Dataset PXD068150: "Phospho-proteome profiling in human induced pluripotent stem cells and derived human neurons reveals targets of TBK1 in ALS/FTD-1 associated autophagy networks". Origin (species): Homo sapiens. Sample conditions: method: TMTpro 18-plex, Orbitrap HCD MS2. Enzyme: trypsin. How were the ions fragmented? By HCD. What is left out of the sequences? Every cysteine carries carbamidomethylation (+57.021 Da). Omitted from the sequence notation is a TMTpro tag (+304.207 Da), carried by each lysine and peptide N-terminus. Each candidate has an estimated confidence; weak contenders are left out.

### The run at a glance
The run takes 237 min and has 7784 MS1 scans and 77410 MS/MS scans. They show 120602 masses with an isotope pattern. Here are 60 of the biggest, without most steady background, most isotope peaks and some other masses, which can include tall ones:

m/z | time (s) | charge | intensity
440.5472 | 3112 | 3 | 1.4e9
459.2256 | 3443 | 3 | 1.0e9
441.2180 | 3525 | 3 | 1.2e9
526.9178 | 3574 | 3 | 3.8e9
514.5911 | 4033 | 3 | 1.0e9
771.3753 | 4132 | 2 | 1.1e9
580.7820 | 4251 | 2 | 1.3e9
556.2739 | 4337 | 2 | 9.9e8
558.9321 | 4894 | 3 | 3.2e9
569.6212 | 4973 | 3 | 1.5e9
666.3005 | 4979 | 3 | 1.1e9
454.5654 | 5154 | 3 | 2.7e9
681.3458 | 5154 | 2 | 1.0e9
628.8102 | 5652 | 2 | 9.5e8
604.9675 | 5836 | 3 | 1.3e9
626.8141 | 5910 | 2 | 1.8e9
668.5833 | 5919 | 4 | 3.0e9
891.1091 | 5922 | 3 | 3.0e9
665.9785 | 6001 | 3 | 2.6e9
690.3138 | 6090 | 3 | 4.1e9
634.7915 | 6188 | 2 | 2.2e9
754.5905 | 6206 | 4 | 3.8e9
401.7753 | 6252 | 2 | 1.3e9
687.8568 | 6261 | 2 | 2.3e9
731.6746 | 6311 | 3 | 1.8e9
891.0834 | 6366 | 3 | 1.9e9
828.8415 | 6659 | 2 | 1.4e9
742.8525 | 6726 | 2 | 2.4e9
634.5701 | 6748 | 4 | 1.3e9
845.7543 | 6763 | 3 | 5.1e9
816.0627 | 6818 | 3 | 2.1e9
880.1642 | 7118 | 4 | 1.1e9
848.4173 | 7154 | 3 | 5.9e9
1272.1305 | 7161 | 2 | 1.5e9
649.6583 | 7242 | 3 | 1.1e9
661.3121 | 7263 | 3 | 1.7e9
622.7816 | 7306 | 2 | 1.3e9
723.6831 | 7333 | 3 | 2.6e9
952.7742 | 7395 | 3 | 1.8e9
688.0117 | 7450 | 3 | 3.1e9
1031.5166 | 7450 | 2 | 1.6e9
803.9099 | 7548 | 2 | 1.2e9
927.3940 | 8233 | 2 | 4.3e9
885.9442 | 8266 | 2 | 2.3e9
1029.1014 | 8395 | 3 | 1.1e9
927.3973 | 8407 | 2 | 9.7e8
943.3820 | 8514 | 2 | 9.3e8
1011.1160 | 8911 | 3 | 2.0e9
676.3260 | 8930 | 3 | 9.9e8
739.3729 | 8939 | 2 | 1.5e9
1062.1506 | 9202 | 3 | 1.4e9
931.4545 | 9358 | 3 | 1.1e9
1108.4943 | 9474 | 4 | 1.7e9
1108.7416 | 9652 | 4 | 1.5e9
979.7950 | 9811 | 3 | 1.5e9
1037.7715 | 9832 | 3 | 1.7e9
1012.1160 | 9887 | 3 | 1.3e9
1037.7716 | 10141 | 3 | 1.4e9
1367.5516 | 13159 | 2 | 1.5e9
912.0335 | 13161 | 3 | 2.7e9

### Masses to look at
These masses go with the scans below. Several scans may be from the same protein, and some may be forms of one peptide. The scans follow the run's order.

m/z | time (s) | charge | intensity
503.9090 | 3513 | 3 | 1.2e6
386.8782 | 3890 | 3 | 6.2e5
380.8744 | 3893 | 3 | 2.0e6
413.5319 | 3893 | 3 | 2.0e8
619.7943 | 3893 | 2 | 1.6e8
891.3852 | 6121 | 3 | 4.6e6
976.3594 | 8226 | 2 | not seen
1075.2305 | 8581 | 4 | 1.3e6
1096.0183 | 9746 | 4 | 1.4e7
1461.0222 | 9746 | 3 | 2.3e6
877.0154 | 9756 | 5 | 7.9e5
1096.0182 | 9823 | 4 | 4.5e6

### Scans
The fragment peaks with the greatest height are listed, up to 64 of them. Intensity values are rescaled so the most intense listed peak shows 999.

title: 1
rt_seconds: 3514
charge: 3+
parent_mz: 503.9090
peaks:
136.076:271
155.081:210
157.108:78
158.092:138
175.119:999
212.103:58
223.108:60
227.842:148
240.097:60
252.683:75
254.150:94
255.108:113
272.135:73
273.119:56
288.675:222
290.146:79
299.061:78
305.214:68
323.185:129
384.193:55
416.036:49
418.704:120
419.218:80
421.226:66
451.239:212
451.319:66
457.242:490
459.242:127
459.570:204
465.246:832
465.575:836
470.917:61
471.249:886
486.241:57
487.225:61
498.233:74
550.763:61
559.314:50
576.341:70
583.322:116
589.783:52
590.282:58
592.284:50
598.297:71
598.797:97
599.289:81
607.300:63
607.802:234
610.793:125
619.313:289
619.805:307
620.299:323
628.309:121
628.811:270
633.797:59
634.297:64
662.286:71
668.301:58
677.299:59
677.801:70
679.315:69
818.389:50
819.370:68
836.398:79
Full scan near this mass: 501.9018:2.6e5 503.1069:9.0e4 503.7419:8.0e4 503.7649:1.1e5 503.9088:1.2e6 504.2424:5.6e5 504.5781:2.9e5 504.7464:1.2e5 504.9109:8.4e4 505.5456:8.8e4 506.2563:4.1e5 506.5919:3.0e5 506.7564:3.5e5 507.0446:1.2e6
Fragment annotation: immonium Y at 136.08; y1-H2O at 157.11; y1-NH3 at 158.09; y1 at 175.12; y2-H2O at 272.14; y2-NH3 at 273.12; b2^2 at 288.68; y2 at 290.15; cleaved tag at 305.21; b3-H3PO4^2 at 323.19; y6^2 at 384.19; y7-H3PO4^2 at 418.70; precursor-H3PO4^3 at 471.25; precursor-NH3^3 at 498.23; b2-NH3 at 559.31; b2 at 576.34; y4-NH3 at 592.28; b7^2 at 610.79; b8-H3PO4^2 at 619.31; b8^2 at 668.30; y5-NH3 at 679.32; y7-H3PO4 at 836.40
Ranking:
1. RDS(+79.97)ASYRDR: 90%
Protein: Probable ATP-dependent RNA helicase DDX17 (DDX17, Q92841)

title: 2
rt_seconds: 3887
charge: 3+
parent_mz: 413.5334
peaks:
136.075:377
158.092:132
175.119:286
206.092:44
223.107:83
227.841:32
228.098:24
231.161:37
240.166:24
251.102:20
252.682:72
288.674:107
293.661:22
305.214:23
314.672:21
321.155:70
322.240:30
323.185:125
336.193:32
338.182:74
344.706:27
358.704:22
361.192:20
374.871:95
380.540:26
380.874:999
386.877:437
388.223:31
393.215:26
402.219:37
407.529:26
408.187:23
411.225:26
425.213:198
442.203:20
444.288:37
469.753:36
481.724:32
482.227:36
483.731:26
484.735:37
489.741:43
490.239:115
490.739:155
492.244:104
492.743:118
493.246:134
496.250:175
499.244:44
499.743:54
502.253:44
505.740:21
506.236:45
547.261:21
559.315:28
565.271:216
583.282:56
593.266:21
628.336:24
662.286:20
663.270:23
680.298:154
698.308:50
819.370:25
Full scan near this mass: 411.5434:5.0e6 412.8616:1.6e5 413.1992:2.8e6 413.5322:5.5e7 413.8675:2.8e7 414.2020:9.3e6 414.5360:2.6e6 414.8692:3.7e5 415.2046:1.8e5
Fragment annotation: immonium Y at 136.08; y1-NH3 at 158.09; y1 at 175.12; SY-CO internal at 223.11; b1^2 at 231.16; SY internal at 251.10; b2^2 at 288.67; cleaved tag at 305.21; y2-NH3 at 321.16; b3-H3PO4^2 at 323.19; y2 at 338.18; b4-H3PO4^2 at 358.70; precursor-H3PO4^3 at 380.87; b5-H3PO4^2 at 402.22; precursor-H2O^3 at 407.53; y3-NH3 at 408.19; y3 at 425.21; b5-H2O^2 at 442.20; y4 at 496.25; b2-NH3 at 559.32; y5-H3PO4 at 565.27; y6-H3PO4 at 680.30
Ranking:
1. RDS(+79.97)ASYR: 99%
Protein: Probable ATP-dependent RNA helicase DDX17 (DDX17, Q92841)

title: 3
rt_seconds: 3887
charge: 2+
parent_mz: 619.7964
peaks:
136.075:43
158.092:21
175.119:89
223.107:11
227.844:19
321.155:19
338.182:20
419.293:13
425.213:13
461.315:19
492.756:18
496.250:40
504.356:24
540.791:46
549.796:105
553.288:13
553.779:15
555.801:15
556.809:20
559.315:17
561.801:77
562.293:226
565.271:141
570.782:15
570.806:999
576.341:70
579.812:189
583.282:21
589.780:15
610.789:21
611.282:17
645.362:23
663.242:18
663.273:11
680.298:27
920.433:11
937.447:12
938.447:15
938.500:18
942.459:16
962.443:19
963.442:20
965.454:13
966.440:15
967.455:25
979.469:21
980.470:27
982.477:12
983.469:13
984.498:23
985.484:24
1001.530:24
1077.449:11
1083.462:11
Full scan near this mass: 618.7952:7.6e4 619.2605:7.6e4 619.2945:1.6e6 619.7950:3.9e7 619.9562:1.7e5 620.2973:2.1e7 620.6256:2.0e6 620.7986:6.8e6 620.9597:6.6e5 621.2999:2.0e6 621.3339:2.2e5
The same neutral mass as scan 2, at another charge and at about the same time. Recurring here: scan 2's y1, y2, y3 and y4.
Fragment annotation: immonium Y at 136.08; y1-NH3 at 158.09; y1 at 175.12; y2-NH3 at 321.16; y2 at 338.18; y3 at 425.21; b1 at 461.32; y4 at 496.25; b2-NH3 at 559.32; y5-H3PO4 at 565.27; precursor-H3PO4^2 at 570.81; b2 at 576.34; precursor-H2O^2 at 610.79; precursor-NH3^2 at 611.28; b3-H3PO4 at 645.36; y5 at 663.24; y6-H3PO4 at 680.30
Ranking:
1. RDS(+79.97)ASYR: 99%
Protein: Probable ATP-dependent RNA helicase DDX17 (DDX17, Q92841)

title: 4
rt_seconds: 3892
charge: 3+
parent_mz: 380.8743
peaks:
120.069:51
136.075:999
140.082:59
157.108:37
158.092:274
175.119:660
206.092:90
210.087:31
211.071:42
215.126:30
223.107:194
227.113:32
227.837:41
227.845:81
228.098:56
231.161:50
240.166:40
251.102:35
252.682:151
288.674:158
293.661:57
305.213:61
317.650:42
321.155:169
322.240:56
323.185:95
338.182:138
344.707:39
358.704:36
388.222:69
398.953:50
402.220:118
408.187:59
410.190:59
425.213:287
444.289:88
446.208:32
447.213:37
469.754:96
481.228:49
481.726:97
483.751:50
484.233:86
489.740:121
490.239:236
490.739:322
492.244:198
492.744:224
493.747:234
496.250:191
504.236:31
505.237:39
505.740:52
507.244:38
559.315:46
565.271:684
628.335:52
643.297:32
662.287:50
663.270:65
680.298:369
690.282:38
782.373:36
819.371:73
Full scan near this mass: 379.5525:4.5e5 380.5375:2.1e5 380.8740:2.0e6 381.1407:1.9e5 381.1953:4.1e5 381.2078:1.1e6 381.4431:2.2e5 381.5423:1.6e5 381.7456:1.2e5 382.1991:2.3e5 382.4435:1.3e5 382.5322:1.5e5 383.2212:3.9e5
Against scan 3, the neutral mass is about 97.98 Da lighter. The peaks in common include that scan's y1, y2, y3 and y4. Shifted by that mass: that scan's y5 to 565.27.
Fragment annotation: immonium Y at 136.08; y1-H2O at 157.11; y1-NH3 at 158.09; y1 at 175.12; S(-18.01)AS-H2O internal at 210.09; SY-CO internal at 223.11; S(-18.01)AS internal at 228.10; b1^2 at 231.16; SY internal at 251.10; b2^2 at 288.67; cleaved tag at 305.21; y2-NH3 at 321.16; b3^2 at 323.19; y2 at 338.18; b4^2 at 358.70; b5^2 at 402.22; y3-NH3 at 408.19; y3 at 425.21; b6^2 at 483.75; y4 at 496.25; b2-NH3 at 559.32; y5 at 565.27; b3-NH3 at 628.34; y6-H2O at 662.29; y6-NH3 at 663.27; y6 at 680.30
Ranking:
1. RDS(-18.01)ASYR: 90%
Protein: Probable ATP-dependent RNA helicase DDX17 (DDX17, Q92841)

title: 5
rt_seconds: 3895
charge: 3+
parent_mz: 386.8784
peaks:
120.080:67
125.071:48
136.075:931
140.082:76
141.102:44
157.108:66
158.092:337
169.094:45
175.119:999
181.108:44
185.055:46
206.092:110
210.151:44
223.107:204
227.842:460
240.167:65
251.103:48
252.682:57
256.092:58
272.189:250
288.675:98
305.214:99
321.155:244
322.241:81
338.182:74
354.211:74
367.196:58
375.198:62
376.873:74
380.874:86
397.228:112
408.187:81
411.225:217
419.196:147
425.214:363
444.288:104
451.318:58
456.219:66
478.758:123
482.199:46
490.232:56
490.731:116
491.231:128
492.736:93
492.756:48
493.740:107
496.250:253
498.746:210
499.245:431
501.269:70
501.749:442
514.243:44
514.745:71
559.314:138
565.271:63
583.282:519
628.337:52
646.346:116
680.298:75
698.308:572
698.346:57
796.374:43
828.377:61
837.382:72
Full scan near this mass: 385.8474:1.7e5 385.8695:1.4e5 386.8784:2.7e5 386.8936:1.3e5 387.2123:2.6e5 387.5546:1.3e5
Compared with scan 4, the neutral mass is about 18.01 Da heavier. Shared peaks include that scan's b2^2, y1, y2, y3 and y4. Moved by the same mass, divided by the ion's charge: that scan's b5^2 to 411.23, b6^2 to 492.76, y5 to 583.28, y6 to 698.31.
Fragment annotation: immonium Y at 136.08; y1-H2O at 157.11; y1-NH3 at 158.09; y1 at 175.12; SY-CO internal at 223.11; SY internal at 251.10; b2^2 at 288.68; cleaved tag at 305.21; y2-NH3 at 321.16; y2 at 338.18; precursor-H2O^3 at 380.87; y3-NH3 at 408.19; b5^2 at 411.23; y3 at 425.21; b6^2 at 492.76; y4 at 496.25; b2-NH3 at 559.31; y5-H2O at 565.27; y5 at 583.28; b3-NH3 at 646.35; y6-H2O at 680.30; y6 at 698.31
Ranking:
1. RDSASYR: 99%
Protein: Probable ATP-dependent RNA helicase DDX17 (DDX17, Q92841)

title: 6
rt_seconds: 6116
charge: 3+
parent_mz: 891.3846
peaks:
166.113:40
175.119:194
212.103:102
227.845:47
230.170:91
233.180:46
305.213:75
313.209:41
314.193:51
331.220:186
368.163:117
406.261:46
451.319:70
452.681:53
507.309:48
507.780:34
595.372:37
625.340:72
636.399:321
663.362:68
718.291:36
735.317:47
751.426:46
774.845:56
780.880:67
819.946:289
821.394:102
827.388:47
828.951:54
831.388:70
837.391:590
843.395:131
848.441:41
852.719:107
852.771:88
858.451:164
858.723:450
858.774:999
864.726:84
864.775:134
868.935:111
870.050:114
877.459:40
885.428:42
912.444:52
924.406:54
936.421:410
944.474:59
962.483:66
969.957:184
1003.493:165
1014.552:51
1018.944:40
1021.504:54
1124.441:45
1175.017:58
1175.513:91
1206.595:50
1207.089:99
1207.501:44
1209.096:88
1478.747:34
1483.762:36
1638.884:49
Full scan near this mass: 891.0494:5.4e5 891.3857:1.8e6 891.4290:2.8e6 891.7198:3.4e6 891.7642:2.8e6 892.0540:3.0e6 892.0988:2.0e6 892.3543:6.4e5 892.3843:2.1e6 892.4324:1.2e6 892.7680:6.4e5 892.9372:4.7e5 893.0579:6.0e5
Fragment annotation: y2^2 at 166.11; y1 at 175.12; cleaved tag at 305.21; y2-H2O at 313.21; y2-NH3 at 314.19; y2 at 331.22; y5^2 at 368.16; b1 at 406.26; b2 at 507.31; b4-H3PO4 at 663.36; y5-NH3 at 718.29; y5 at 735.32; b6-H3PO4 at 848.44; precursor-H3PO4^3 at 858.72; precursor-CH4SO^3 at 870.05; b7-H3PO4 at 962.48; y8-NH3 at 1124.44
Ranking:
1. TTS(+79.97)SANNPNLM(+15.99)YQDECDRR: 45%
2. TTSS(+79.97)ANNPNLM(+15.99)YQDECDRR: 40%
Too few site-determining ions to place the modification firmly.
Protein: Probable ATP-dependent RNA helicase DDX17 (DDX17, Q92841)

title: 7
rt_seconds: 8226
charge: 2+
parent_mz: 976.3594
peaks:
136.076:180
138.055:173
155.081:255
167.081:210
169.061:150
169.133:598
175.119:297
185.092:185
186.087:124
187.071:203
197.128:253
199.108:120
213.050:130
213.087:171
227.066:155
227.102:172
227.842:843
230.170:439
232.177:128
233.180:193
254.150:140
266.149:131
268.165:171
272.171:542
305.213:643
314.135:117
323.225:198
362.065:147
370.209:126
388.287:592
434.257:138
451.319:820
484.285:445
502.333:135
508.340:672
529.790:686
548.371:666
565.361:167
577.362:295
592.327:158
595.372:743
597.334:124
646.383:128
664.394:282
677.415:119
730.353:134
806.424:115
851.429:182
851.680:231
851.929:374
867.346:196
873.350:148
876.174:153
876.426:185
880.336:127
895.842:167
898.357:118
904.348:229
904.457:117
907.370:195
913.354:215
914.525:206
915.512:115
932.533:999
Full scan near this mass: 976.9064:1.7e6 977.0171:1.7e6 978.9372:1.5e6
Fragment annotation: no ion series assigned
Ranking: unidentified

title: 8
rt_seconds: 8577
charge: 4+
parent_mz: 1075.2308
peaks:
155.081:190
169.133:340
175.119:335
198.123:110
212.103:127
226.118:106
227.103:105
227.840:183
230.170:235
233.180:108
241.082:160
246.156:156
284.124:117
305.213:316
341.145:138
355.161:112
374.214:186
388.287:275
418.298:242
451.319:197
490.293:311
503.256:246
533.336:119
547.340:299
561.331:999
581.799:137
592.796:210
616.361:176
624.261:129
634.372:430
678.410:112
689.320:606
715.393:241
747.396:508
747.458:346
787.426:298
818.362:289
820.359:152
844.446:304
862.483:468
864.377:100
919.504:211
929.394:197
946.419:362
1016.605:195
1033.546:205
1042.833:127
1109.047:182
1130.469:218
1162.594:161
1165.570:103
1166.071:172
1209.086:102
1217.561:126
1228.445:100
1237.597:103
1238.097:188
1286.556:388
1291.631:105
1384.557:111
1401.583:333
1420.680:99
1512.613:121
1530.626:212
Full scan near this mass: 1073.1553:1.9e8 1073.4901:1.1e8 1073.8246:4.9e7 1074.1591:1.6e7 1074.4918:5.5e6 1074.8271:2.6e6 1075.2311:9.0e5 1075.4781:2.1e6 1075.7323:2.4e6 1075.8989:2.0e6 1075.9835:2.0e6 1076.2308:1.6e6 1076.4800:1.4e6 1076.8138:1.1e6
Fragment annotation: GP internal at 155.08; y1 at 175.12; y2 at 246.16; cleaved tag at 305.21; y3 at 374.21; b1 at 418.30; y4 at 503.26; b2 at 547.34; b3-H2O at 616.36; b3 at 634.37; y6 at 689.32; b4 at 747.46; y7 at 818.36; b5 at 862.48; b6 at 919.50; y8-NH3 at 929.39; y8 at 946.42; b7 at 1033.55; y10-H3PO4 at 1130.47; b8 at 1162.59; b15^2 at 1165.57; b15^2 M+1 at 1166.07; b16^2 at 1209.09; y10 at 1228.45; b17^2 at 1237.60; b17^2 M+1 at 1238.10; y12-H3PO4 at 1286.56; b9 at 1291.63; y13-H3PO4 at 1401.58; b10 at 1420.68; y14-H3PO4 at 1530.63
Ranking:
1. LESIDGNEEESM(+15.99)KENSGPVEN(+0.98)GVS(+79.97)DQEGEEQAR: 90%
Protein: Gem-associated protein 5 (GEMIN5, Q8TEQ6)

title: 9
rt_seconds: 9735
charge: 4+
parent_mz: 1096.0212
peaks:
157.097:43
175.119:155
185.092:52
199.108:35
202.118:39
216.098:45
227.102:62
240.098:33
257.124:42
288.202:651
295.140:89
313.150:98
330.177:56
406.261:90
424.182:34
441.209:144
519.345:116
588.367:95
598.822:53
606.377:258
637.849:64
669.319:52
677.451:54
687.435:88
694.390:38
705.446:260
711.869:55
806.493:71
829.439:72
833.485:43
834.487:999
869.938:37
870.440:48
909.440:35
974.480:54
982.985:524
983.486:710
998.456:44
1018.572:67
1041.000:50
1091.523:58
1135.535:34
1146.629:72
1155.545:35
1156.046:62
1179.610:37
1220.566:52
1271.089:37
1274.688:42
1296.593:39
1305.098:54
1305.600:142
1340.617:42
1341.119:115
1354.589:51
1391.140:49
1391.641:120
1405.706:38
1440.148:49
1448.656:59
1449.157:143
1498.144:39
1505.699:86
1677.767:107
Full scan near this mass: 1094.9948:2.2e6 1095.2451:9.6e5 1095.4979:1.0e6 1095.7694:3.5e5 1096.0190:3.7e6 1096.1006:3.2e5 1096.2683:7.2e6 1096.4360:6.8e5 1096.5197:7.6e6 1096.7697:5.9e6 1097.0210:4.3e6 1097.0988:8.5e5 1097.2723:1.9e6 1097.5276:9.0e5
Fragment annotation: PS-CO internal at 157.10; y1 at 175.12; PS internal at 185.09; EP-CO internal at 199.11; y3^2 at 202.12; SQ internal at 216.10; EP internal at 227.10; QQ internal at 257.12; y2 at 288.20; PSQ-H2O internal at 295.14; PSQ internal at 313.15; b1 at 406.26; PSQQ internal at 441.21; b2 at 519.35; b3-H2O at 588.37; y10^2 at 598.82; b3 at 606.38; PSQQLD internal at 669.32; a4 at 677.45; b4-H2O at 687.44; b4 at 705.45; y12^2 at 711.87; a5 at 806.49; y7 at 829.44; b5 at 834.49; y15^2 at 869.94; y15^2 M+1 at 870.44; y17-NH3^2 at 974.48; y17^2 at 982.99; y17^2 M+1 at 983.49; b7 at 1018.57; precursor-H2O^4 at 1091.52; b8 at 1146.63; y20^2 at 1155.55; y20^2 M+1 at 1156.05; y10-NH3 at 1179.61; b9 at 1274.69; y23-H3PO4^2 at 1305.10; y23-H3PO4^2 M+1 at 1305.60; y24-H3PO4^2 at 1340.62; y24-H3PO4^2 M+1 at 1341.12; y25-H3PO4^2 at 1391.14; y25-H3PO4^2 M+1 at 1391.64; y12-NH3 at 1405.71; y26-H3PO4^2 at 1448.66; y26-H3PO4^2 M+1 at 1449.16
Ranking:
1. TLSVEPSQQLDTAS(+79.97)TEETDPETSQPEPNRPSELDLR: 60%
2. TLSVEPSQQLDTAST(+79.97)EETDPETSQPEPNRPSELDLR: 30%
3. TLSVEPSQQLDTASTEET(+79.97)DPETSQPEPNRPSELDLR: 5%
Too few site-determining ions to place the modification firmly.
Protein: Gem-associated protein 5 (GEMIN5, Q8TEQ6)

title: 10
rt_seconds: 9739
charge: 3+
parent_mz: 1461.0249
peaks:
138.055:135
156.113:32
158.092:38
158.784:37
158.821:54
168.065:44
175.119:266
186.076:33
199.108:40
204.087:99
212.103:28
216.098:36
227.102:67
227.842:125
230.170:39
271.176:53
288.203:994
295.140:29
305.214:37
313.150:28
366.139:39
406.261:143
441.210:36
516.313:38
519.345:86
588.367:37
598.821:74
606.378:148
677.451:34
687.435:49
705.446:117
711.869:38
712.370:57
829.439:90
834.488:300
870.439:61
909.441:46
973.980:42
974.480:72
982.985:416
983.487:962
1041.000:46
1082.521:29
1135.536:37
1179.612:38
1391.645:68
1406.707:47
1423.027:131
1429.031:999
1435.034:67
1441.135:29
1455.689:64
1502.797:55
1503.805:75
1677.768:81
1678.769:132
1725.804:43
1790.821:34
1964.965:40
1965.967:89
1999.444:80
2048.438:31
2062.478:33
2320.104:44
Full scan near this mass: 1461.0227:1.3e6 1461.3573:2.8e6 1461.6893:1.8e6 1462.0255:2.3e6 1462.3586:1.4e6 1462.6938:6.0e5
Fragment annotation: y1-NH3 at 158.09; y1 at 175.12; EP-CO internal at 199.11; PN internal at 212.10; SQ internal at 216.10; EP internal at 227.10; y2-NH3 at 271.18; y2 at 288.20; PSQ-H2O internal at 295.14; cleaved tag at 305.21; PSQ internal at 313.15; b1 at 406.26; PSQQ internal at 441.21; y4 at 516.31; b2 at 519.35; b3-H2O at 588.37; y10^2 at 598.82; b3 at 606.38; a4 at 677.45; b4-H2O at 687.44; b4 at 705.45; y12^2 at 711.87; y12^2 M+1 at 712.37; y7 at 829.44; b5 at 834.49; y17-H2O^2 at 973.98; y17-NH3^2 at 974.48; y17^2 at 982.99; y17^2 M+1 at 983.49; y10-NH3 at 1179.61; b11 at 1502.80; b11 M+1 at 1503.81; y17 at 1964.97; y17 M+1 at 1965.97
Ranking:
1. TLSVEPSQQLDTAS(+79.97)TEETDPETSQPEPNRPSELDLR: 35%
2. TLSVEPSQQLDTAST(+79.97)EETDPETSQPEPNRPSELDLR: 15%
3. TLSVEPSQQLDT(+79.97)ASTEETDPETSQPEPNRPSELDLR: 15%
4. TLSVEPSQQLDTASTEET(+79.97)DPETSQPEPNRPSELDLR: 15%
Too few site-determining ions to place the modification firmly.
Protein: Gem-associated protein 5 (GEMIN5, Q8TEQ6)

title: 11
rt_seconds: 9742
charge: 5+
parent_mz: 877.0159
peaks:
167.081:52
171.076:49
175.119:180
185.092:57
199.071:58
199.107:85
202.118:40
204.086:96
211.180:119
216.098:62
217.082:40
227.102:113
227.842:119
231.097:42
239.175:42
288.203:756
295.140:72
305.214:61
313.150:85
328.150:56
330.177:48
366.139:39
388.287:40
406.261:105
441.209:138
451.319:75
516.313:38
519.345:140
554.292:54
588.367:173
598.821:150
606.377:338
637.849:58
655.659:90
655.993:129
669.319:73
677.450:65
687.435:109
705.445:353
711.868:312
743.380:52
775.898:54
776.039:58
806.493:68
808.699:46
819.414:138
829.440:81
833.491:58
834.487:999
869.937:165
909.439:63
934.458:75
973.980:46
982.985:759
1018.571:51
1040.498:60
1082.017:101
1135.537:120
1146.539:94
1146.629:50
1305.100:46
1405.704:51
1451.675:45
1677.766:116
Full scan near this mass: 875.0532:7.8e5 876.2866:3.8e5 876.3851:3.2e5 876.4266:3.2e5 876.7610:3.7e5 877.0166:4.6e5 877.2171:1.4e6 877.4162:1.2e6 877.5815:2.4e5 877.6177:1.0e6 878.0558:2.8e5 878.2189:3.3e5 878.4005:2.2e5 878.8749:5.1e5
Fragment annotation: PS-H2O internal at 167.08; y1 at 175.12; PS internal at 185.09; DT-H2O internal at 199.07; EP-CO internal at 199.11; y3^2 at 202.12; SQ internal at 216.10; DT internal at 217.08; EP internal at 227.10; TE internal at 231.10; y2 at 288.20; PSQ-H2O internal at 295.14; cleaved tag at 305.21; PSQ internal at 313.15; PET internal at 328.15; b1 at 406.26; PSQQ internal at 441.21; y4 at 516.31; b2 at 519.35; PSQQL internal at 554.29; b3-H2O at 588.37; y10^2 at 598.82; b3 at 606.38; y17^3 at 655.66; y17^3 M+1 at 655.99; PSQQLD internal at 669.32; a4 at 677.45; b4-H2O at 687.44; b4 at 705.45; y12^2 at 711.87; y13^2 at 775.90; a5 at 806.49; y14^2 at 819.41; y7 at 829.44; b5 at 834.49; y15^2 at 869.94; y16^2 at 934.46; y17-H2O^2 at 973.98; y17^2 at 982.99; b7 at 1018.57; y18^2 at 1040.50; y19-H3PO4^2 at 1082.02; y20-H3PO4^2 at 1146.54; b8 at 1146.63; y23-H3PO4^2 at 1305.10; y12-NH3 at 1405.70
Ranking:
1. TLSVEPSQQLDTASTEET(+79.97)DPETSQPEPNRPSELDLR: 90%
Protein: Gem-associated protein 5 (GEMIN5, Q8TEQ6)

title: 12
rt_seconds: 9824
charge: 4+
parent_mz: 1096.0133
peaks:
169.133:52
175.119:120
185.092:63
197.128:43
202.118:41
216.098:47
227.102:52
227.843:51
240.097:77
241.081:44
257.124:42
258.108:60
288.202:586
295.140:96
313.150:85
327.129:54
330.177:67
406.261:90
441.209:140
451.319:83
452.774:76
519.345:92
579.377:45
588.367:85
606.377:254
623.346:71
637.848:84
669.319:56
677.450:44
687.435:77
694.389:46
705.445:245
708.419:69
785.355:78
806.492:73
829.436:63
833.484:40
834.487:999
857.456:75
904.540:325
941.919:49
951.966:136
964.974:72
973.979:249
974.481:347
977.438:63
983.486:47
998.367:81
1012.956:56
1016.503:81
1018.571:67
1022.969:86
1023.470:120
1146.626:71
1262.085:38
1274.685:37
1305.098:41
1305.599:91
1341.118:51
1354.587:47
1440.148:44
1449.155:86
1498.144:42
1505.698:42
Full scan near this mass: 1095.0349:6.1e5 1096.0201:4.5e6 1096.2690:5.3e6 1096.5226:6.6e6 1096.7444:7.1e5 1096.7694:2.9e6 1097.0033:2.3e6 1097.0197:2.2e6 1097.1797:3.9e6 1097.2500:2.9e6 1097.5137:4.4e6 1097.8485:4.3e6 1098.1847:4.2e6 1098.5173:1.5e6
Same neutral mass as scan 11, at another charge. A modification may sit on another residue here, which would move the fragments between the two sites. The peaks in common include scan 11's b4, b5, b7, b8, y1, y2, y3^2 and y7.
Fragment annotation: y1 at 175.12; PS internal at 185.09; y3^2 at 202.12; SQ internal at 216.10; EP internal at 227.10; QQ internal at 257.12; y2 at 288.20; PSQ-H2O internal at 295.14; PSQ internal at 313.15; b1 at 406.26; PSQQ internal at 441.21; b2 at 519.35; b3-H2O at 588.37; b3 at 606.38; PSQQLD internal at 669.32; a4 at 677.45; b4-H2O at 687.44; b4 at 705.45; a5 at 806.49; y7 at 829.44; b5 at 834.49; y17-H3PO4^2 at 973.98; y17-H3PO4^2 M+1 at 974.48; b7 at 1018.57; y17^2 at 1022.97; y17^2 M+1 at 1023.47; b8 at 1146.63; b9 at 1274.69; y23-H3PO4^2 at 1305.10; y23-H3PO4^2 M+1 at 1305.60
Ranking:
1. TLSVEPSQQLDTASTEETDPETS(+79.97)QPEPNRPSELDLR: 55%
2. TLSVEPSQQLDTASTEETDPET(+79.97)SQPEPNRPSELDLR: 30%
Too few site-determining ions to place the modification firmly.
Protein: Gem-associated protein 5 (GEMIN5, Q8TEQ6)

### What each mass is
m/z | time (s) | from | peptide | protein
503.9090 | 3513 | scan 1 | RDS(+79.97)ASYRDR | DDX17
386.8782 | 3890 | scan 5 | RDSASYR | DDX17
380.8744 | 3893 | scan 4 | RDS(-18.01)ASYR | DDX17
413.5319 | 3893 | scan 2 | RDS(+79.97)ASYR | DDX17
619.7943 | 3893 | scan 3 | RDS(+79.97)ASYR | DDX17
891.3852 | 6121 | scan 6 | TTS(+79.97)SANNPNLM(+15.99)YQDECDRR (site uncertain) | DDX17
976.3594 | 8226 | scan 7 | unknown | -
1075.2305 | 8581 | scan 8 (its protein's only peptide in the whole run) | LESIDGNEEESM(+15.99)KENSGPVEN(+0.98)GVS(+79.97)DQEGEEQAR | GEMIN5 (rests on one peptide)
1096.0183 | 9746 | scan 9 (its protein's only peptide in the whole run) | TLSVEPSQQLDTAS(+79.97)TEETDPETSQPEPNRPSELDLR (site uncertain) | GEMIN5 (rests on one peptide)
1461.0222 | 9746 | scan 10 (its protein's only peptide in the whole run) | TLSVEPSQQLDTAS(+79.97)TEETDPETSQPEPNRPSELDLR (site uncertain) | GEMIN5 (rests on one peptide)
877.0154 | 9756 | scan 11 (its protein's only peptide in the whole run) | TLSVEPSQQLDTASTEET(+79.97)DPETSQPEPNRPSELDLR | GEMIN5 (rests on one peptide)
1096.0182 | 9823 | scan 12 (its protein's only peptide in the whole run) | TLSVEPSQQLDTASTEETDPETS(+79.97)QPEPNRPSELDLR (site uncertain) | GEMIN5 (rests on one peptide)

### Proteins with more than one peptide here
- Scans 1, 2, 3, 4, 5 and 6: 3 peptides of Probable ATP-dependent RNA helicase DDX17 (DDX17, Q92841). These scans cover residues 569-587 and 597-605 of its 729 residues.
- Scans 8, 9, 10, 11 and 12: 2 peptides of Gem-associated protein 5 (GEMIN5, Q8TEQ6). These scans cover residues 755-787 and 1309-1344 of its 1508 residues.